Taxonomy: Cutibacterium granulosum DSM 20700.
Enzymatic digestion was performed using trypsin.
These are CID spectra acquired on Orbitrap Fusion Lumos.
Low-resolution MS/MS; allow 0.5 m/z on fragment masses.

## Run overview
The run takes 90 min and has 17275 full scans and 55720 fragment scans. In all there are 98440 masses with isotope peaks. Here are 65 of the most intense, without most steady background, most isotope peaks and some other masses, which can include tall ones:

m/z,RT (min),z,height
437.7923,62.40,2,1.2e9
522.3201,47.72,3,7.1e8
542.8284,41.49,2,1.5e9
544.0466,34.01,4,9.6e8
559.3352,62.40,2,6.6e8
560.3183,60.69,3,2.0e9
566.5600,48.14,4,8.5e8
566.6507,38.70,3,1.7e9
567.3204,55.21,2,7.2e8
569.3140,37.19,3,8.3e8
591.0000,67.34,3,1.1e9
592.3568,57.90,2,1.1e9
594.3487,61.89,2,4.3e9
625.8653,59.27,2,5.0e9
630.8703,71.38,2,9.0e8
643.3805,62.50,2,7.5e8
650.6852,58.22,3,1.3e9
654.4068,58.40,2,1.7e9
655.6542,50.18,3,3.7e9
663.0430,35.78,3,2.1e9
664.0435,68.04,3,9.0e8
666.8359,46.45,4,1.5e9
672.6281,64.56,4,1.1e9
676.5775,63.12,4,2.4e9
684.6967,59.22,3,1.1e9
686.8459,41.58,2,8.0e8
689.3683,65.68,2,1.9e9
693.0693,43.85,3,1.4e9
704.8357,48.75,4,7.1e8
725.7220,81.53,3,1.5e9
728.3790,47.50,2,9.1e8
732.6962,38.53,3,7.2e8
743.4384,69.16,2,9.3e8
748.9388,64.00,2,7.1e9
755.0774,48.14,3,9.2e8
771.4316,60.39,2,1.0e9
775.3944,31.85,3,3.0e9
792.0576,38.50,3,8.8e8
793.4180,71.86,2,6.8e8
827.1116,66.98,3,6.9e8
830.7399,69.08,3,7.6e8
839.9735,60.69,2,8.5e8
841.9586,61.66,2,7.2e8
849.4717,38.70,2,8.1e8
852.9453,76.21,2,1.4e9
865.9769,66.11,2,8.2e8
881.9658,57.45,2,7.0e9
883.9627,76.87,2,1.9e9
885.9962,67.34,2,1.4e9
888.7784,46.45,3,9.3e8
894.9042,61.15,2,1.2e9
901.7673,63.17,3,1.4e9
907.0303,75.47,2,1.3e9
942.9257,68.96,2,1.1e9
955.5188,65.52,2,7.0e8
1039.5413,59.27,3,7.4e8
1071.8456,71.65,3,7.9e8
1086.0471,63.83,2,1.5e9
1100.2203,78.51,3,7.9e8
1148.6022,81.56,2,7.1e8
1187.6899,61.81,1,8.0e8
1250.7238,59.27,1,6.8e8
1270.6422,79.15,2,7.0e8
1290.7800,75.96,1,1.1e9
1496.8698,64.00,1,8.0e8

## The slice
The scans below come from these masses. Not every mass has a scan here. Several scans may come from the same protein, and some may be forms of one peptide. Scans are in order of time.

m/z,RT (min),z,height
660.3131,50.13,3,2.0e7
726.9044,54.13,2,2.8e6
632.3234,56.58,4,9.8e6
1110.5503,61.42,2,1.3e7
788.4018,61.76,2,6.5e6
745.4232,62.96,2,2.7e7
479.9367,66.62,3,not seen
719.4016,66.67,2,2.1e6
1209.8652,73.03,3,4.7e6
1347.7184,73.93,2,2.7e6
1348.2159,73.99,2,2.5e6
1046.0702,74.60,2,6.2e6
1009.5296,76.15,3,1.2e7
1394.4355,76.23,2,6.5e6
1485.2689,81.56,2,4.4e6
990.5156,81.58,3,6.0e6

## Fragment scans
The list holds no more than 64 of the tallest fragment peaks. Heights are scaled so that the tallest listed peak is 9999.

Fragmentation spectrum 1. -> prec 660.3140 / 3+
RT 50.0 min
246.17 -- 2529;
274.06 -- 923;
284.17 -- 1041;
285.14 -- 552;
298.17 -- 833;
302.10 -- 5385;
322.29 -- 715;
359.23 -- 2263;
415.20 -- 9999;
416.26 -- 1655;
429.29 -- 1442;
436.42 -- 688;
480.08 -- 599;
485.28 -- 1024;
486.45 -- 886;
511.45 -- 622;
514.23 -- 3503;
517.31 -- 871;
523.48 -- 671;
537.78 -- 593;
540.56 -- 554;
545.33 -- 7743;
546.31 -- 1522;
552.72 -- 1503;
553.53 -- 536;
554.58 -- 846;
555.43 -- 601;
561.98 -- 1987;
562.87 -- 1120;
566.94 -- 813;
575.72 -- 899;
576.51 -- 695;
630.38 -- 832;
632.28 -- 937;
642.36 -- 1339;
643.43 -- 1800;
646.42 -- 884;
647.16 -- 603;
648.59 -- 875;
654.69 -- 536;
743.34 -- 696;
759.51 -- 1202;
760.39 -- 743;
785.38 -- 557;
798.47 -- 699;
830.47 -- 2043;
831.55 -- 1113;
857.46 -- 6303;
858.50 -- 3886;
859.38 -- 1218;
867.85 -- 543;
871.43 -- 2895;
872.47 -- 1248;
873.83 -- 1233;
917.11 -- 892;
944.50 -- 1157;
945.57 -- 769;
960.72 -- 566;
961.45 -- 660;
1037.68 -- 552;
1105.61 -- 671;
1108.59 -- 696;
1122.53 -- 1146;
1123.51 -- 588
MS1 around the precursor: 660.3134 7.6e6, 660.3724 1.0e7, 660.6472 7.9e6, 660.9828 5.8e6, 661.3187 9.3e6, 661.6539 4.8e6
Top candidate: no reliable match

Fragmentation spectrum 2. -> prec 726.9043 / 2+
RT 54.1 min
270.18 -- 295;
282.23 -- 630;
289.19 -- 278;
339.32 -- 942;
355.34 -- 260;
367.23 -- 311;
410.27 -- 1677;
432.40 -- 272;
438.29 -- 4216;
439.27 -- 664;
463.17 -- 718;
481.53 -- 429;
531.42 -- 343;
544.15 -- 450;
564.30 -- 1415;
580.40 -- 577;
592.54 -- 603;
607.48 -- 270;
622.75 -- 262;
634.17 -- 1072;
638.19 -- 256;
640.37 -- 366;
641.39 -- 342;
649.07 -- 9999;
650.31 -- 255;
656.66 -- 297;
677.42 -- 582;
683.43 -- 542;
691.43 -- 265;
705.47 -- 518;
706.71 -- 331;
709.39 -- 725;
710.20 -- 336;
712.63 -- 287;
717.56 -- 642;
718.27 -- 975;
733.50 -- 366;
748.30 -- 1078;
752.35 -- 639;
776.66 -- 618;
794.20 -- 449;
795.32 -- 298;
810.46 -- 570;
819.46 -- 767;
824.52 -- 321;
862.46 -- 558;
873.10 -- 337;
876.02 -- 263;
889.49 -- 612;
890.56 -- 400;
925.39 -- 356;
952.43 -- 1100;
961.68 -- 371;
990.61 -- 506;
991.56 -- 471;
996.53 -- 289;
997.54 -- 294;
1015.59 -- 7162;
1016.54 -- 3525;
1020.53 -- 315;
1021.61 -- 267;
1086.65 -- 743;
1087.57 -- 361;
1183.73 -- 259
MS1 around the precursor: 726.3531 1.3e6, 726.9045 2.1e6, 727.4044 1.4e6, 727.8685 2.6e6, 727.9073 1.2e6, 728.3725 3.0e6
Top candidate: GVPLAPVAALTC(+57.02)QR, probability 99%
Assignments: 649.07 y12++, 1015.59 y9, 438.29 b5, 1016.54 y9 isotope, 410.27 a5 or y7++, 564.30 y4, 748.30 y6, 718.27 precursor-H2O++, 339.32 a4, 819.46 y7, 1086.65 y10, 463.17 y3, 439.27 b5 isotope, 776.66 b9, 677.42 y5, 705.47 b8, 990.61 b11, 1087.57 y10 isotope, 367.23 b4, 997.54 y9-H2O

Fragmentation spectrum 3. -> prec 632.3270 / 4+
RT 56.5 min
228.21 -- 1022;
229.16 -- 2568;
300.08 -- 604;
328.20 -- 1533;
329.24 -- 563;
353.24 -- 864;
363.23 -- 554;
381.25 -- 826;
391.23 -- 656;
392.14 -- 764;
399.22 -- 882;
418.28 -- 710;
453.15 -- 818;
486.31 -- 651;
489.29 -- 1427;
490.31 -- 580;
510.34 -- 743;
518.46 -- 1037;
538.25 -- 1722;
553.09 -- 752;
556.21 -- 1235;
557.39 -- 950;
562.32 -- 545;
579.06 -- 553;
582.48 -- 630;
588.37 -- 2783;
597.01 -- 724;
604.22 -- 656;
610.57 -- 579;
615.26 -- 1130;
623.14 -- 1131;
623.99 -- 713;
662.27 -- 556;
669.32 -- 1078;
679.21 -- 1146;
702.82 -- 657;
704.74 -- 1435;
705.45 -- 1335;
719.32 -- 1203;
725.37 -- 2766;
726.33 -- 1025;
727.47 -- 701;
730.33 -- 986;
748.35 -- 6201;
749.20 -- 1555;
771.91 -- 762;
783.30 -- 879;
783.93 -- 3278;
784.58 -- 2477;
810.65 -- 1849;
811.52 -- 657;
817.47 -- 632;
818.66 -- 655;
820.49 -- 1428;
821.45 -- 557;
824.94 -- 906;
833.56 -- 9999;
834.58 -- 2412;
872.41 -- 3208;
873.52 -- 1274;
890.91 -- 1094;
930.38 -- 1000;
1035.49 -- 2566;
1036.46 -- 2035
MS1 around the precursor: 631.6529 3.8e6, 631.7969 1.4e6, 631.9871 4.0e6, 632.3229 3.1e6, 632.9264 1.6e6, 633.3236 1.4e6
Top candidate: unidentified

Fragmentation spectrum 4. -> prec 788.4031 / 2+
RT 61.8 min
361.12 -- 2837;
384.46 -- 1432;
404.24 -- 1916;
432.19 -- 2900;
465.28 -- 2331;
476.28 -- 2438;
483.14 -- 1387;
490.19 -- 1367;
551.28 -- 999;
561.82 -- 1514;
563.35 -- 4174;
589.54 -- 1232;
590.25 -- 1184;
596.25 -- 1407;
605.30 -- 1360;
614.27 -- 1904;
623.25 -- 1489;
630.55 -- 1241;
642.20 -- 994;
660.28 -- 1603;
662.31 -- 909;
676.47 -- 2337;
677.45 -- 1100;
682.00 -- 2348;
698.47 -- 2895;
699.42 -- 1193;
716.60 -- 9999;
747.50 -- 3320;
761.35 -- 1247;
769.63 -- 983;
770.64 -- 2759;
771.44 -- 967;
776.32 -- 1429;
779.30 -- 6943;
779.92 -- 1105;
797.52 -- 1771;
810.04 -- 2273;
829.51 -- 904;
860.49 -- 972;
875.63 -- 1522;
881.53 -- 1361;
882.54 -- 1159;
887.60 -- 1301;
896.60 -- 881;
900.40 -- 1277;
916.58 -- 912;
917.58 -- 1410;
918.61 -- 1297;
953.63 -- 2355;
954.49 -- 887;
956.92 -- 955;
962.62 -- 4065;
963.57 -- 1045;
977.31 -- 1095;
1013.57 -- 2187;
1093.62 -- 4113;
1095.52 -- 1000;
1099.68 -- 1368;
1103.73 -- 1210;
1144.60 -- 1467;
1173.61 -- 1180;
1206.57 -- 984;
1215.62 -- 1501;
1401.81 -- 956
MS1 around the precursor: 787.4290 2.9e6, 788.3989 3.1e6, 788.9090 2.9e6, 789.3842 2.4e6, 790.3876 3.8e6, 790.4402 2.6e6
Top candidate: GSPGALMSQALMASVR, probability 99%
Assignments: 716.60 y14++, 779.30 precursor-H2O++, 563.35 y5, 1093.62 y10, 962.62 y9, 747.50 y7, 432.19 y4, 676.47 y6, 465.28 b6-H2O, 1013.57 b11, 614.27 b7, 875.63 y8, 1215.62 b13, 1144.60 b12, 596.25 b7-H2O, 900.40 b10, 677.45 y6 isotope, 963.57 y9 isotope, 1206.57 y11, 1401.81 b15, 829.51 b9

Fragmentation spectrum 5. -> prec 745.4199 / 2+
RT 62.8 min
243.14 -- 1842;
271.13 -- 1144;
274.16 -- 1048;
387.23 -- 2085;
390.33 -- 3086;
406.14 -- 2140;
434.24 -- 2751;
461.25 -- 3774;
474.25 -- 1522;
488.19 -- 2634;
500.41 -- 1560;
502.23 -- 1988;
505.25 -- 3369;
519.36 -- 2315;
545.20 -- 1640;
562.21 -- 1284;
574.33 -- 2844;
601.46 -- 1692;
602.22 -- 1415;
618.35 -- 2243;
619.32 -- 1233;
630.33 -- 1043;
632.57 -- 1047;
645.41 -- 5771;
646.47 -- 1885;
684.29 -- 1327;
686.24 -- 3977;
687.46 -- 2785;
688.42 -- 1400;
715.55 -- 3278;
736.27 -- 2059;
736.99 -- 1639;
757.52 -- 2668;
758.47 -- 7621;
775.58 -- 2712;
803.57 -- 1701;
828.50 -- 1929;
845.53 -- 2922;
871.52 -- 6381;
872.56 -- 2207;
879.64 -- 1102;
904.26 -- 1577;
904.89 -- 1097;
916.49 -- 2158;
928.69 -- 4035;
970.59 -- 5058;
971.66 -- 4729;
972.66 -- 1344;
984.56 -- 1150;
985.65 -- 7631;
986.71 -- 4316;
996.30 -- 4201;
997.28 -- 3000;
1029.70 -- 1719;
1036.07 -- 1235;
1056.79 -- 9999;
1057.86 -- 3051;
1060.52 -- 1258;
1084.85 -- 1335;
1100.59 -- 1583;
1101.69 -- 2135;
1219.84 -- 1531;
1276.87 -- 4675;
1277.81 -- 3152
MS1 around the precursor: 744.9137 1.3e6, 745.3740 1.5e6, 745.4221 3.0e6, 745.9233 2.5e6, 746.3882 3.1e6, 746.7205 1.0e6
Top candidate: NVGYAGGLLAIATAAK, probability 90%
Assignments: 1056.79 y12, 985.65 y11, 758.47 y8, 871.52 y9, 645.41 y7, 1276.87 y14, 986.71 y11 isotope, 928.69 y10, 461.25 y5, 505.25 b5, 1277.81 y14 isotope, 390.33 y4, 1057.86 y12 isotope, 845.53 b9, 574.33 y6, 434.24 b4, 488.19 b5-NH3, 872.56 y9 isotope, 916.49 b10, 406.14 a4, 736.27 precursor-H2O++, 828.50 b9-NH3, 646.47 y7 isotope, 243.14 a3, 1029.70 b11, 545.20 b6-NH3, 1100.59 b12, 1219.84 y13, 562.21 b6, 271.13 b3

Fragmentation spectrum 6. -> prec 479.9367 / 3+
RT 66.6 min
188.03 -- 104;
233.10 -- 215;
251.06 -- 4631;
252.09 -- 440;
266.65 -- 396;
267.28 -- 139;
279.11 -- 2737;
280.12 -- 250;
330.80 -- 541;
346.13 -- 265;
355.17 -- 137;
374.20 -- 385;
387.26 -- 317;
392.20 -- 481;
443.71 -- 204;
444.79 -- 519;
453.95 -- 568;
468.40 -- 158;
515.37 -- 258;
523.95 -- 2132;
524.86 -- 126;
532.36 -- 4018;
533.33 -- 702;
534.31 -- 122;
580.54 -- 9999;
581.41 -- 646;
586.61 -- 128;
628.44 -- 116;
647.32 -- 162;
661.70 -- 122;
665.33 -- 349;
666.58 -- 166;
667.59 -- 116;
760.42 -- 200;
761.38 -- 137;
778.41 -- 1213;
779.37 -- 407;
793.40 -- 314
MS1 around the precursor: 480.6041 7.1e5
Top candidate: DYIC(+57.02)LIKPFLR, probability 99%
Assignments: 580.54 y9++, 251.06 a2, 532.36 y4, 279.11 b2, 523.95 y8++, 778.41 b6, 533.33 y4 isotope, 453.95 b7++, 330.80 y5++, 444.79 b7-H2O++, 392.20 b3, 779.37 b6 isotope, 266.65 y4++, 374.20 b3-H2O, 665.33 b5, 760.42 b6-H2O

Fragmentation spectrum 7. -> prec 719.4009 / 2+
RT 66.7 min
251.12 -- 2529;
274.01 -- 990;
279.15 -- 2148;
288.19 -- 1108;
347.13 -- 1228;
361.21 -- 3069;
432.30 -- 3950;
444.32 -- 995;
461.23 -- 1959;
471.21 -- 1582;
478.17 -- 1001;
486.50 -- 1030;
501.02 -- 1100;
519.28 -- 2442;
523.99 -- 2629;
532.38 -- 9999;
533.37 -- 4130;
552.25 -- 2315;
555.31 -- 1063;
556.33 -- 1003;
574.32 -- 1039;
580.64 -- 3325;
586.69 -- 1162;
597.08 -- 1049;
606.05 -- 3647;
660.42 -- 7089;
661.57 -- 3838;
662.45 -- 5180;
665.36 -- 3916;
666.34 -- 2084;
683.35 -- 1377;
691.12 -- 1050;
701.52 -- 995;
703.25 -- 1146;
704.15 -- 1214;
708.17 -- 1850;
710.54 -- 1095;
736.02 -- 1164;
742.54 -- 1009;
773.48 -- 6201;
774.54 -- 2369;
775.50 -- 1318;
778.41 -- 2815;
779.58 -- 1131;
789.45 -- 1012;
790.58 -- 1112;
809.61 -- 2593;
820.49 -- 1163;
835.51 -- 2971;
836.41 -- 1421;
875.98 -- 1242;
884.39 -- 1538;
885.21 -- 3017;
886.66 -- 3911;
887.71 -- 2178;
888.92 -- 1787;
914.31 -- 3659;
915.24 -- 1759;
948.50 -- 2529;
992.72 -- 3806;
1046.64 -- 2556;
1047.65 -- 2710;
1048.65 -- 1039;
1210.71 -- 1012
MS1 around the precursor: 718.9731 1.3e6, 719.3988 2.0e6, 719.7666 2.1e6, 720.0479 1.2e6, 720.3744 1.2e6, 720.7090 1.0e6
Same neutral mass as scan 6, in a different charge state and at about the same time. Recurring here: that scan's b2, b5, b6, y4, y8++ and y9++.
Top candidate: DYIC(+57.02)LIKPFLR, probability 99%
Assignments: 532.38 y4, 660.42 y5, 773.48 y6, 533.37 y4 isotope, 665.36 b5, 886.66 y7, 661.57 y5 isotope, 580.64 y9++, 778.41 b6, 523.99 y8++, 1046.64 y8, 251.12 a2, 774.54 y6 isotope, 552.25 b4, 887.71 y7 isotope, 279.15 b2, 666.34 b5 isotope, 779.58 b6 isotope, 288.19 y2, 710.54 precursor-H2O++

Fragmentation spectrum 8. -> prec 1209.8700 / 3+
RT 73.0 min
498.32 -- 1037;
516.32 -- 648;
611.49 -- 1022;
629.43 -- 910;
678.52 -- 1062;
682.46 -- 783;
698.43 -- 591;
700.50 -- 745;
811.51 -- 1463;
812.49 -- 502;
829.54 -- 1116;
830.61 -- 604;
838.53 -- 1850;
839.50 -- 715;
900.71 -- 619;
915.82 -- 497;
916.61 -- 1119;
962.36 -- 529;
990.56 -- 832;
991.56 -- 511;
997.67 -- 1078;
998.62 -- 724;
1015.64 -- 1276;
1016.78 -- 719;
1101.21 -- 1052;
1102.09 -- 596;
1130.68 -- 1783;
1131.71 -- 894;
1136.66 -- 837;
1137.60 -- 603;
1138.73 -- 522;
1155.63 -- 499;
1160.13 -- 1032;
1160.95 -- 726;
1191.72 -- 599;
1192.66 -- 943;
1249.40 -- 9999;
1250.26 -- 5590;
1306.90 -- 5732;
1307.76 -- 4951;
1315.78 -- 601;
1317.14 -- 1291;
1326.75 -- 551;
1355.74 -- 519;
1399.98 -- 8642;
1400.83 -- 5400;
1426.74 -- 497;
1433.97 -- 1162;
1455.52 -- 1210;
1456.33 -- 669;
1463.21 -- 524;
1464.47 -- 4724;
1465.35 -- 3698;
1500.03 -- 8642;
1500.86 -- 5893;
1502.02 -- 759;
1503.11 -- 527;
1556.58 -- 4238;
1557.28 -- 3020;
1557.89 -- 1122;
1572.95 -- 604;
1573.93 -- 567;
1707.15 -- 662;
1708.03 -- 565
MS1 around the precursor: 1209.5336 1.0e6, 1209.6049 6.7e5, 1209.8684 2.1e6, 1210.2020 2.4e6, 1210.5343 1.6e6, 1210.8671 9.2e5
Top candidate: no peptide assigned

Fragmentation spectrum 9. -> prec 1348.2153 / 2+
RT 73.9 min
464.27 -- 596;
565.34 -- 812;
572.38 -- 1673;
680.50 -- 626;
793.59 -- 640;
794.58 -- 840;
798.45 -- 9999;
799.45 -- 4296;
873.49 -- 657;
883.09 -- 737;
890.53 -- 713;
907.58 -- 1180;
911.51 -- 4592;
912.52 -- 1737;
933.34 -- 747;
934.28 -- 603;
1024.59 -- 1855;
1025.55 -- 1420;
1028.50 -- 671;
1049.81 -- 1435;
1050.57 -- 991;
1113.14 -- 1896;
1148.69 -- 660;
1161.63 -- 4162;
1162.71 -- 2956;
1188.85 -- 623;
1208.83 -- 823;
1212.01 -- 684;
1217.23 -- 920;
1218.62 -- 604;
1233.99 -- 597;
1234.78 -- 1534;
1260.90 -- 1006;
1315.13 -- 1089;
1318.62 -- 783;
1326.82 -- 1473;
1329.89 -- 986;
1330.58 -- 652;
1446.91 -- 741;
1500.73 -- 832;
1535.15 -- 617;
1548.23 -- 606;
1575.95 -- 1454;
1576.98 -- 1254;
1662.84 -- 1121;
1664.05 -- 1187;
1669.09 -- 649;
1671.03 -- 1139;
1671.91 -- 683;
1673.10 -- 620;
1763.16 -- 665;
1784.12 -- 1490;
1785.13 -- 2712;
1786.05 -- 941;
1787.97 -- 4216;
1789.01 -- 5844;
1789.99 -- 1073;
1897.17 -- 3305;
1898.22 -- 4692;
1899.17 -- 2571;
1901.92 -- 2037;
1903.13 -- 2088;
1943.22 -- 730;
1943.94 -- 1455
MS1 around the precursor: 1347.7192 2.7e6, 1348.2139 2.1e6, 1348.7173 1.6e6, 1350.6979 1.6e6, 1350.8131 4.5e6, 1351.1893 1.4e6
Top candidate: VEPLLQLNPDEVSVHLLPESYFR as its M+1 isotope, probability 98%
Assignments: 798.45 y6, 1898.22 b17 isotope, 911.51 y7, 799.45 y6 isotope, 1787.97 y15, 1161.63 y9, 1897.17 b17, 1162.71 y9 isotope, 1901.92 y16, 1024.59 y8, 912.52 y7 isotope, 572.38 y4, 1784.12 b16, 1575.95 y13, 1025.55 y8 isotope, 1576.98 y13 isotope, 907.58 b8, 1671.03 b15, 1260.90 b22++ or y10, 1329.89 b12-H2O or y11-H2O, 1446.91 y12, 890.53 b8-NH3, 1671.91 b15 isotope, 793.59 b7, 680.50 b6, 1233.99 y21++

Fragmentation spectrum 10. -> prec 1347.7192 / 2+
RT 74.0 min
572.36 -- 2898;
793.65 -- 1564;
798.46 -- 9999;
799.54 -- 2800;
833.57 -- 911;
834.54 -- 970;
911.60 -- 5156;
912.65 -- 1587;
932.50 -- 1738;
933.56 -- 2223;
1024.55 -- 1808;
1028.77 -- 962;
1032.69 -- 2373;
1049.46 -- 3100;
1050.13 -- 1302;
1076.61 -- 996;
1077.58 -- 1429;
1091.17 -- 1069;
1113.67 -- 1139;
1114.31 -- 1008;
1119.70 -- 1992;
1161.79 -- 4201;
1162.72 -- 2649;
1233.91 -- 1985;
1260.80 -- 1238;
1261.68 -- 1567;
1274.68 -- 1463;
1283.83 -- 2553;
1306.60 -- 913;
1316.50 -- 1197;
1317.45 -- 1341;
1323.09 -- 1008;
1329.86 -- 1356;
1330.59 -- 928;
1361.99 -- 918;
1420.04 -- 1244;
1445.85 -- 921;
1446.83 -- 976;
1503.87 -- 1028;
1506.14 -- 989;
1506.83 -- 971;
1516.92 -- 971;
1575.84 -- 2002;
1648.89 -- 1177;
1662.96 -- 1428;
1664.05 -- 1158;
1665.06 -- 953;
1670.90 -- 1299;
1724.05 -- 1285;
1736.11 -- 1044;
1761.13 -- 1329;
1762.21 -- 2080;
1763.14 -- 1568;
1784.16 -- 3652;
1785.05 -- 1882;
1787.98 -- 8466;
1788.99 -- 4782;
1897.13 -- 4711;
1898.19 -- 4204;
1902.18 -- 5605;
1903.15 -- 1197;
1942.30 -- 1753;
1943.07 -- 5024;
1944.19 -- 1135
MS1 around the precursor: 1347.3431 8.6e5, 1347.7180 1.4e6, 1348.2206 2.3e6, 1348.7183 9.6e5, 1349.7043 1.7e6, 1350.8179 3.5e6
Top candidate: VEPLLQLNPDEVSVHLLPESYFR, probability 99%
Assignments: 798.46 y6, 1787.98 y15, 1902.18 y16, 911.60 y7, 1788.99 y15 isotope, 1897.13 b17, 1898.19 b17 isotope, 1161.79 y9, 1784.16 b16, 572.36 y4, 799.54 y6 isotope, 1162.72 y9 isotope, 1575.84 y13, 1119.70 b10, 1233.91 y21++, 1785.05 b16 isotope, 1024.55 y8, 912.65 y7 isotope, 793.65 b7, 1329.86 b12-H2O or y11-H2O, 1670.90 b15, 1260.80 y10, 1903.15 y16 isotope, 1446.83 y12, 1516.92 b14-NH3

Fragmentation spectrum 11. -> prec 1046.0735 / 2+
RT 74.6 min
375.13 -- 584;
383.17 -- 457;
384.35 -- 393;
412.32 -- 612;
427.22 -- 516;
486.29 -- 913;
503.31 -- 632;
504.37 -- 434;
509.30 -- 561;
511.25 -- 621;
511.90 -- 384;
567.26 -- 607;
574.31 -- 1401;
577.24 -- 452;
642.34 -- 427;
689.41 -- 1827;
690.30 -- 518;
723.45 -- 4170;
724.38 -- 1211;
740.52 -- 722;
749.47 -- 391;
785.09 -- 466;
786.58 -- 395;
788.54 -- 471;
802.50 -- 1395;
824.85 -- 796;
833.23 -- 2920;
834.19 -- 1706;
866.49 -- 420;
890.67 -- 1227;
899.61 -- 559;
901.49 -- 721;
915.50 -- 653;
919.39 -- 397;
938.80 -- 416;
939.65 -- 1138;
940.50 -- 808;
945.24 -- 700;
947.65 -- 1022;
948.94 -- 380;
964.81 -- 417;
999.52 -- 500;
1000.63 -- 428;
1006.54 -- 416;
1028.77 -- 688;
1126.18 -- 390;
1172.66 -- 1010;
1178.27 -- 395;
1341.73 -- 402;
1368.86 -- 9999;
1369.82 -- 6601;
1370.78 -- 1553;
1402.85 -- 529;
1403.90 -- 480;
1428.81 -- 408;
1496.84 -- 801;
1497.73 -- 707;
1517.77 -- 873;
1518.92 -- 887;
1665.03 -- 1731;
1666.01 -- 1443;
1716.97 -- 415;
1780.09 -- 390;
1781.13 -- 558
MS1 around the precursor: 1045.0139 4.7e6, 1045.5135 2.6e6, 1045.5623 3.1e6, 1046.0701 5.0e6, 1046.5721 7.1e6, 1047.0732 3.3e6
Top candidate: LVVDPAQPVQELLDAQLDK, probability 99%
Assignments: 1368.86 y12, 1369.82 y12 isotope, 723.45 b7, 833.23 y15++, 689.41 y6, 1665.03 y15, 1666.01 y15 isotope, 574.31 y5, 802.50 y7 or b8-H2O, 890.67 y16++, 724.38 b7 isotope, 1172.66 y10, 486.29 y4-NH3, 1518.92 b14 isotope, 1517.77 b14, 1496.84 y13, 901.49 b9-H2O, 1497.73 y13 isotope, 915.50 y8, 503.31 y4, 375.13 y3, 1402.85 b13, 690.30 y6 isotope, 427.22 b4, 1403.90 b13 isotope, 577.24 b6-H2O, 1716.97 b16, 1780.09 y16

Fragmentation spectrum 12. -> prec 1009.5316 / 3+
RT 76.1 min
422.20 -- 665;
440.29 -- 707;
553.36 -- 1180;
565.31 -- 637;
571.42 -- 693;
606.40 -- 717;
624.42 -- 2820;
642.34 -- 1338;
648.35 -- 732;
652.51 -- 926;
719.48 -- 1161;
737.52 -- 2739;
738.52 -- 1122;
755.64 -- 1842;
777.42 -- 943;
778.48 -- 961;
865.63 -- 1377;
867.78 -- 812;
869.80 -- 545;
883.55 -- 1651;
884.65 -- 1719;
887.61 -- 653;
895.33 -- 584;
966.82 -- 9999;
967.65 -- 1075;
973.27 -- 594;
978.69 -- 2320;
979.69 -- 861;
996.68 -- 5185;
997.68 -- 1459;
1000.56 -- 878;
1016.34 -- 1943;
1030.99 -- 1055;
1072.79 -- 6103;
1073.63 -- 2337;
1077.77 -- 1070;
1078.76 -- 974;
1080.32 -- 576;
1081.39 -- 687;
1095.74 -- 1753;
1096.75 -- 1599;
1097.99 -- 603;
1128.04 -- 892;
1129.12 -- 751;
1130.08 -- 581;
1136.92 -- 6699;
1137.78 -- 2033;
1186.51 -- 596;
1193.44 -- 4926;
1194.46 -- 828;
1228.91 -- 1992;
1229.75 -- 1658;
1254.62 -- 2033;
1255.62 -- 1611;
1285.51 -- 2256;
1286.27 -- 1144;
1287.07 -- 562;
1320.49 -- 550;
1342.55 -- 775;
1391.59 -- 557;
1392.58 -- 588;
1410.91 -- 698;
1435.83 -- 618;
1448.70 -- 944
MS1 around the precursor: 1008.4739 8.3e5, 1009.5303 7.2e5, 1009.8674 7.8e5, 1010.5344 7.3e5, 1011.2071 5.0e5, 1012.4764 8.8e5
Top candidate: TAATILALQLVPTTLAGHPFWNYEGDAR, probability 90%
Assignments: 966.82 y17++, 1136.92 y20++, 1072.79 y19++, 996.68 b10, 1193.44 y21++, 624.42 b7-H2O, 737.52 b8-H2O, 978.69 b10-H2O, 1285.51 y23++, 1254.62 y10, 1228.91 y22++, 1016.34 y18++, 755.64 b8, 1095.74 b11, 883.55 b9, 1255.62 y10 isotope, 997.68 b10 isotope, 865.63 b9-H2O, 642.34 b7, 553.36 b6-H2O, 738.52 b8-H2O isotope, 1077.77 b11-H2O, 1448.70 y12, 867.78 y15++, 440.29 b5-H2O, 571.42 b6, 1392.58 y25++, 1391.59 y11

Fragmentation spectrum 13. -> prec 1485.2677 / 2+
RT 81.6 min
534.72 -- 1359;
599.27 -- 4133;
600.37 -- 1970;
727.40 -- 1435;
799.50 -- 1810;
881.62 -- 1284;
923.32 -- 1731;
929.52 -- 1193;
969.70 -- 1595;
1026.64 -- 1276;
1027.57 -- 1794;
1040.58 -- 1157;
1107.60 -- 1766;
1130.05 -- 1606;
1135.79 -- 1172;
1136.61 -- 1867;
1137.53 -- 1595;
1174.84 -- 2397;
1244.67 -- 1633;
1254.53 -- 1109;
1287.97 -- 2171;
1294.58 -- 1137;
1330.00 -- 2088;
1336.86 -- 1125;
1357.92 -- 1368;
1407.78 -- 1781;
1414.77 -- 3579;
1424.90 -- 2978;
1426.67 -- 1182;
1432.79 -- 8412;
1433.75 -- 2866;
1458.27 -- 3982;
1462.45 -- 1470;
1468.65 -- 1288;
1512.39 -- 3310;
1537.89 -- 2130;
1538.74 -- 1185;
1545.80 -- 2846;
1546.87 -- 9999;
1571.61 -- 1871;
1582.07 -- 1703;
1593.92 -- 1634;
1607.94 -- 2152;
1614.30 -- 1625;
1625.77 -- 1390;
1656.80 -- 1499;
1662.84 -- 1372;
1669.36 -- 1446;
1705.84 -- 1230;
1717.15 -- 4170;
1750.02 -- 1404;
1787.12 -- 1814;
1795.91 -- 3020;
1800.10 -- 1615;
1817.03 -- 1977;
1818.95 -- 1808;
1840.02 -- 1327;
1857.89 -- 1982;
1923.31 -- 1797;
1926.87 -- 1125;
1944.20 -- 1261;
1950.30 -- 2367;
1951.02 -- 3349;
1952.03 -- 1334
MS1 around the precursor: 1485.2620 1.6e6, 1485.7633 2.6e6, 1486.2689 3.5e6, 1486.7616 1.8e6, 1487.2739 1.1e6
Top candidate: GGLNAAQNADQLTGIIEEFIDSLPQQVK, probability 90%
Assignments: 1432.79 y12, 599.27 y5, 1414.77 y12-H2O, 1795.91 b18, 1424.90 b15, 1433.75 y12 isotope, 1545.80 y13, 1174.84 y10, 1537.89 b16, 1817.03 y16, 600.37 y5 isotope, 1136.61 b12-NH3, 799.50 y7, 1027.57 y9, 1407.78 b15-NH3, 1137.53 b12-NH3 isotope, 1538.74 b16 isotope, 1040.58 b11, 1294.58 b14-NH3, 1254.53 b13

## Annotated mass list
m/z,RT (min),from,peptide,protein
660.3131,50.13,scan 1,unassigned,-
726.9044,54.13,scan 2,GVPLAPVAALTC(+57.02)QR,Uncharacterized protein (A0A9X5R1L0)
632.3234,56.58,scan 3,unassigned,-
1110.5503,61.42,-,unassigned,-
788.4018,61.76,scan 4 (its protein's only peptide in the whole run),GSPGALMSQALMASVR,Uncharacterized protein (U1GF51) (rests on one peptide)
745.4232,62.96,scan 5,NVGYAGGLLAIATAAK,DoxX protein (A0A9X5LTX9)
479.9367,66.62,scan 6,DYIC(+57.02)LIKPFLR,Uncharacterized protein (A0A9X5R1L0)
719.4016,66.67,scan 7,DYIC(+57.02)LIKPFLR,Uncharacterized protein (A0A9X5R1L0)
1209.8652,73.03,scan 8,unassigned,-
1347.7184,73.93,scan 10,VEPLLQLNPDEVSVHLLPESYFR,Uncharacterized protein (A0A9X5R1L0)
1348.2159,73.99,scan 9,VEPLLQLNPDEVSVHLLPESYFR as its M+1 isotope,Uncharacterized protein (A0A9X5R1L0)
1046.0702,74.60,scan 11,LVVDPAQPVQELLDAQLDK,Uncharacterized protein (A0A9X5R1L0)
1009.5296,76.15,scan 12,TAATILALQLVPTTLAGHPFWNYEGDAR,DoxX protein (A0A9X5LTX9)
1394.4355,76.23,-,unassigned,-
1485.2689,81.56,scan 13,GGLNAAQNADQLTGIIEEFIDSLPQQVK,DoxX protein (A0A9X5LTX9)
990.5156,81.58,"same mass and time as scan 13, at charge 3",GGLNAAQNADQLTGIIEEFIDSLPQQVK,DoxX protein (A0A9X5LTX9)

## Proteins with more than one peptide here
- Scans 2, 6, 7, 9, 10 and 11: 4 peptides of Uncharacterized protein (L860_00210, A0A9X5R1L0). These scans cover residues 99-123, 326-348 and 362-380 of its 498 residues.
- Scans 5, 12 and 13: 3 peptides of DoxX protein (L860_05065, A0A9X5LTX9). These scans cover residues 19-46, 80-107 and 117-132 of its 137 residues.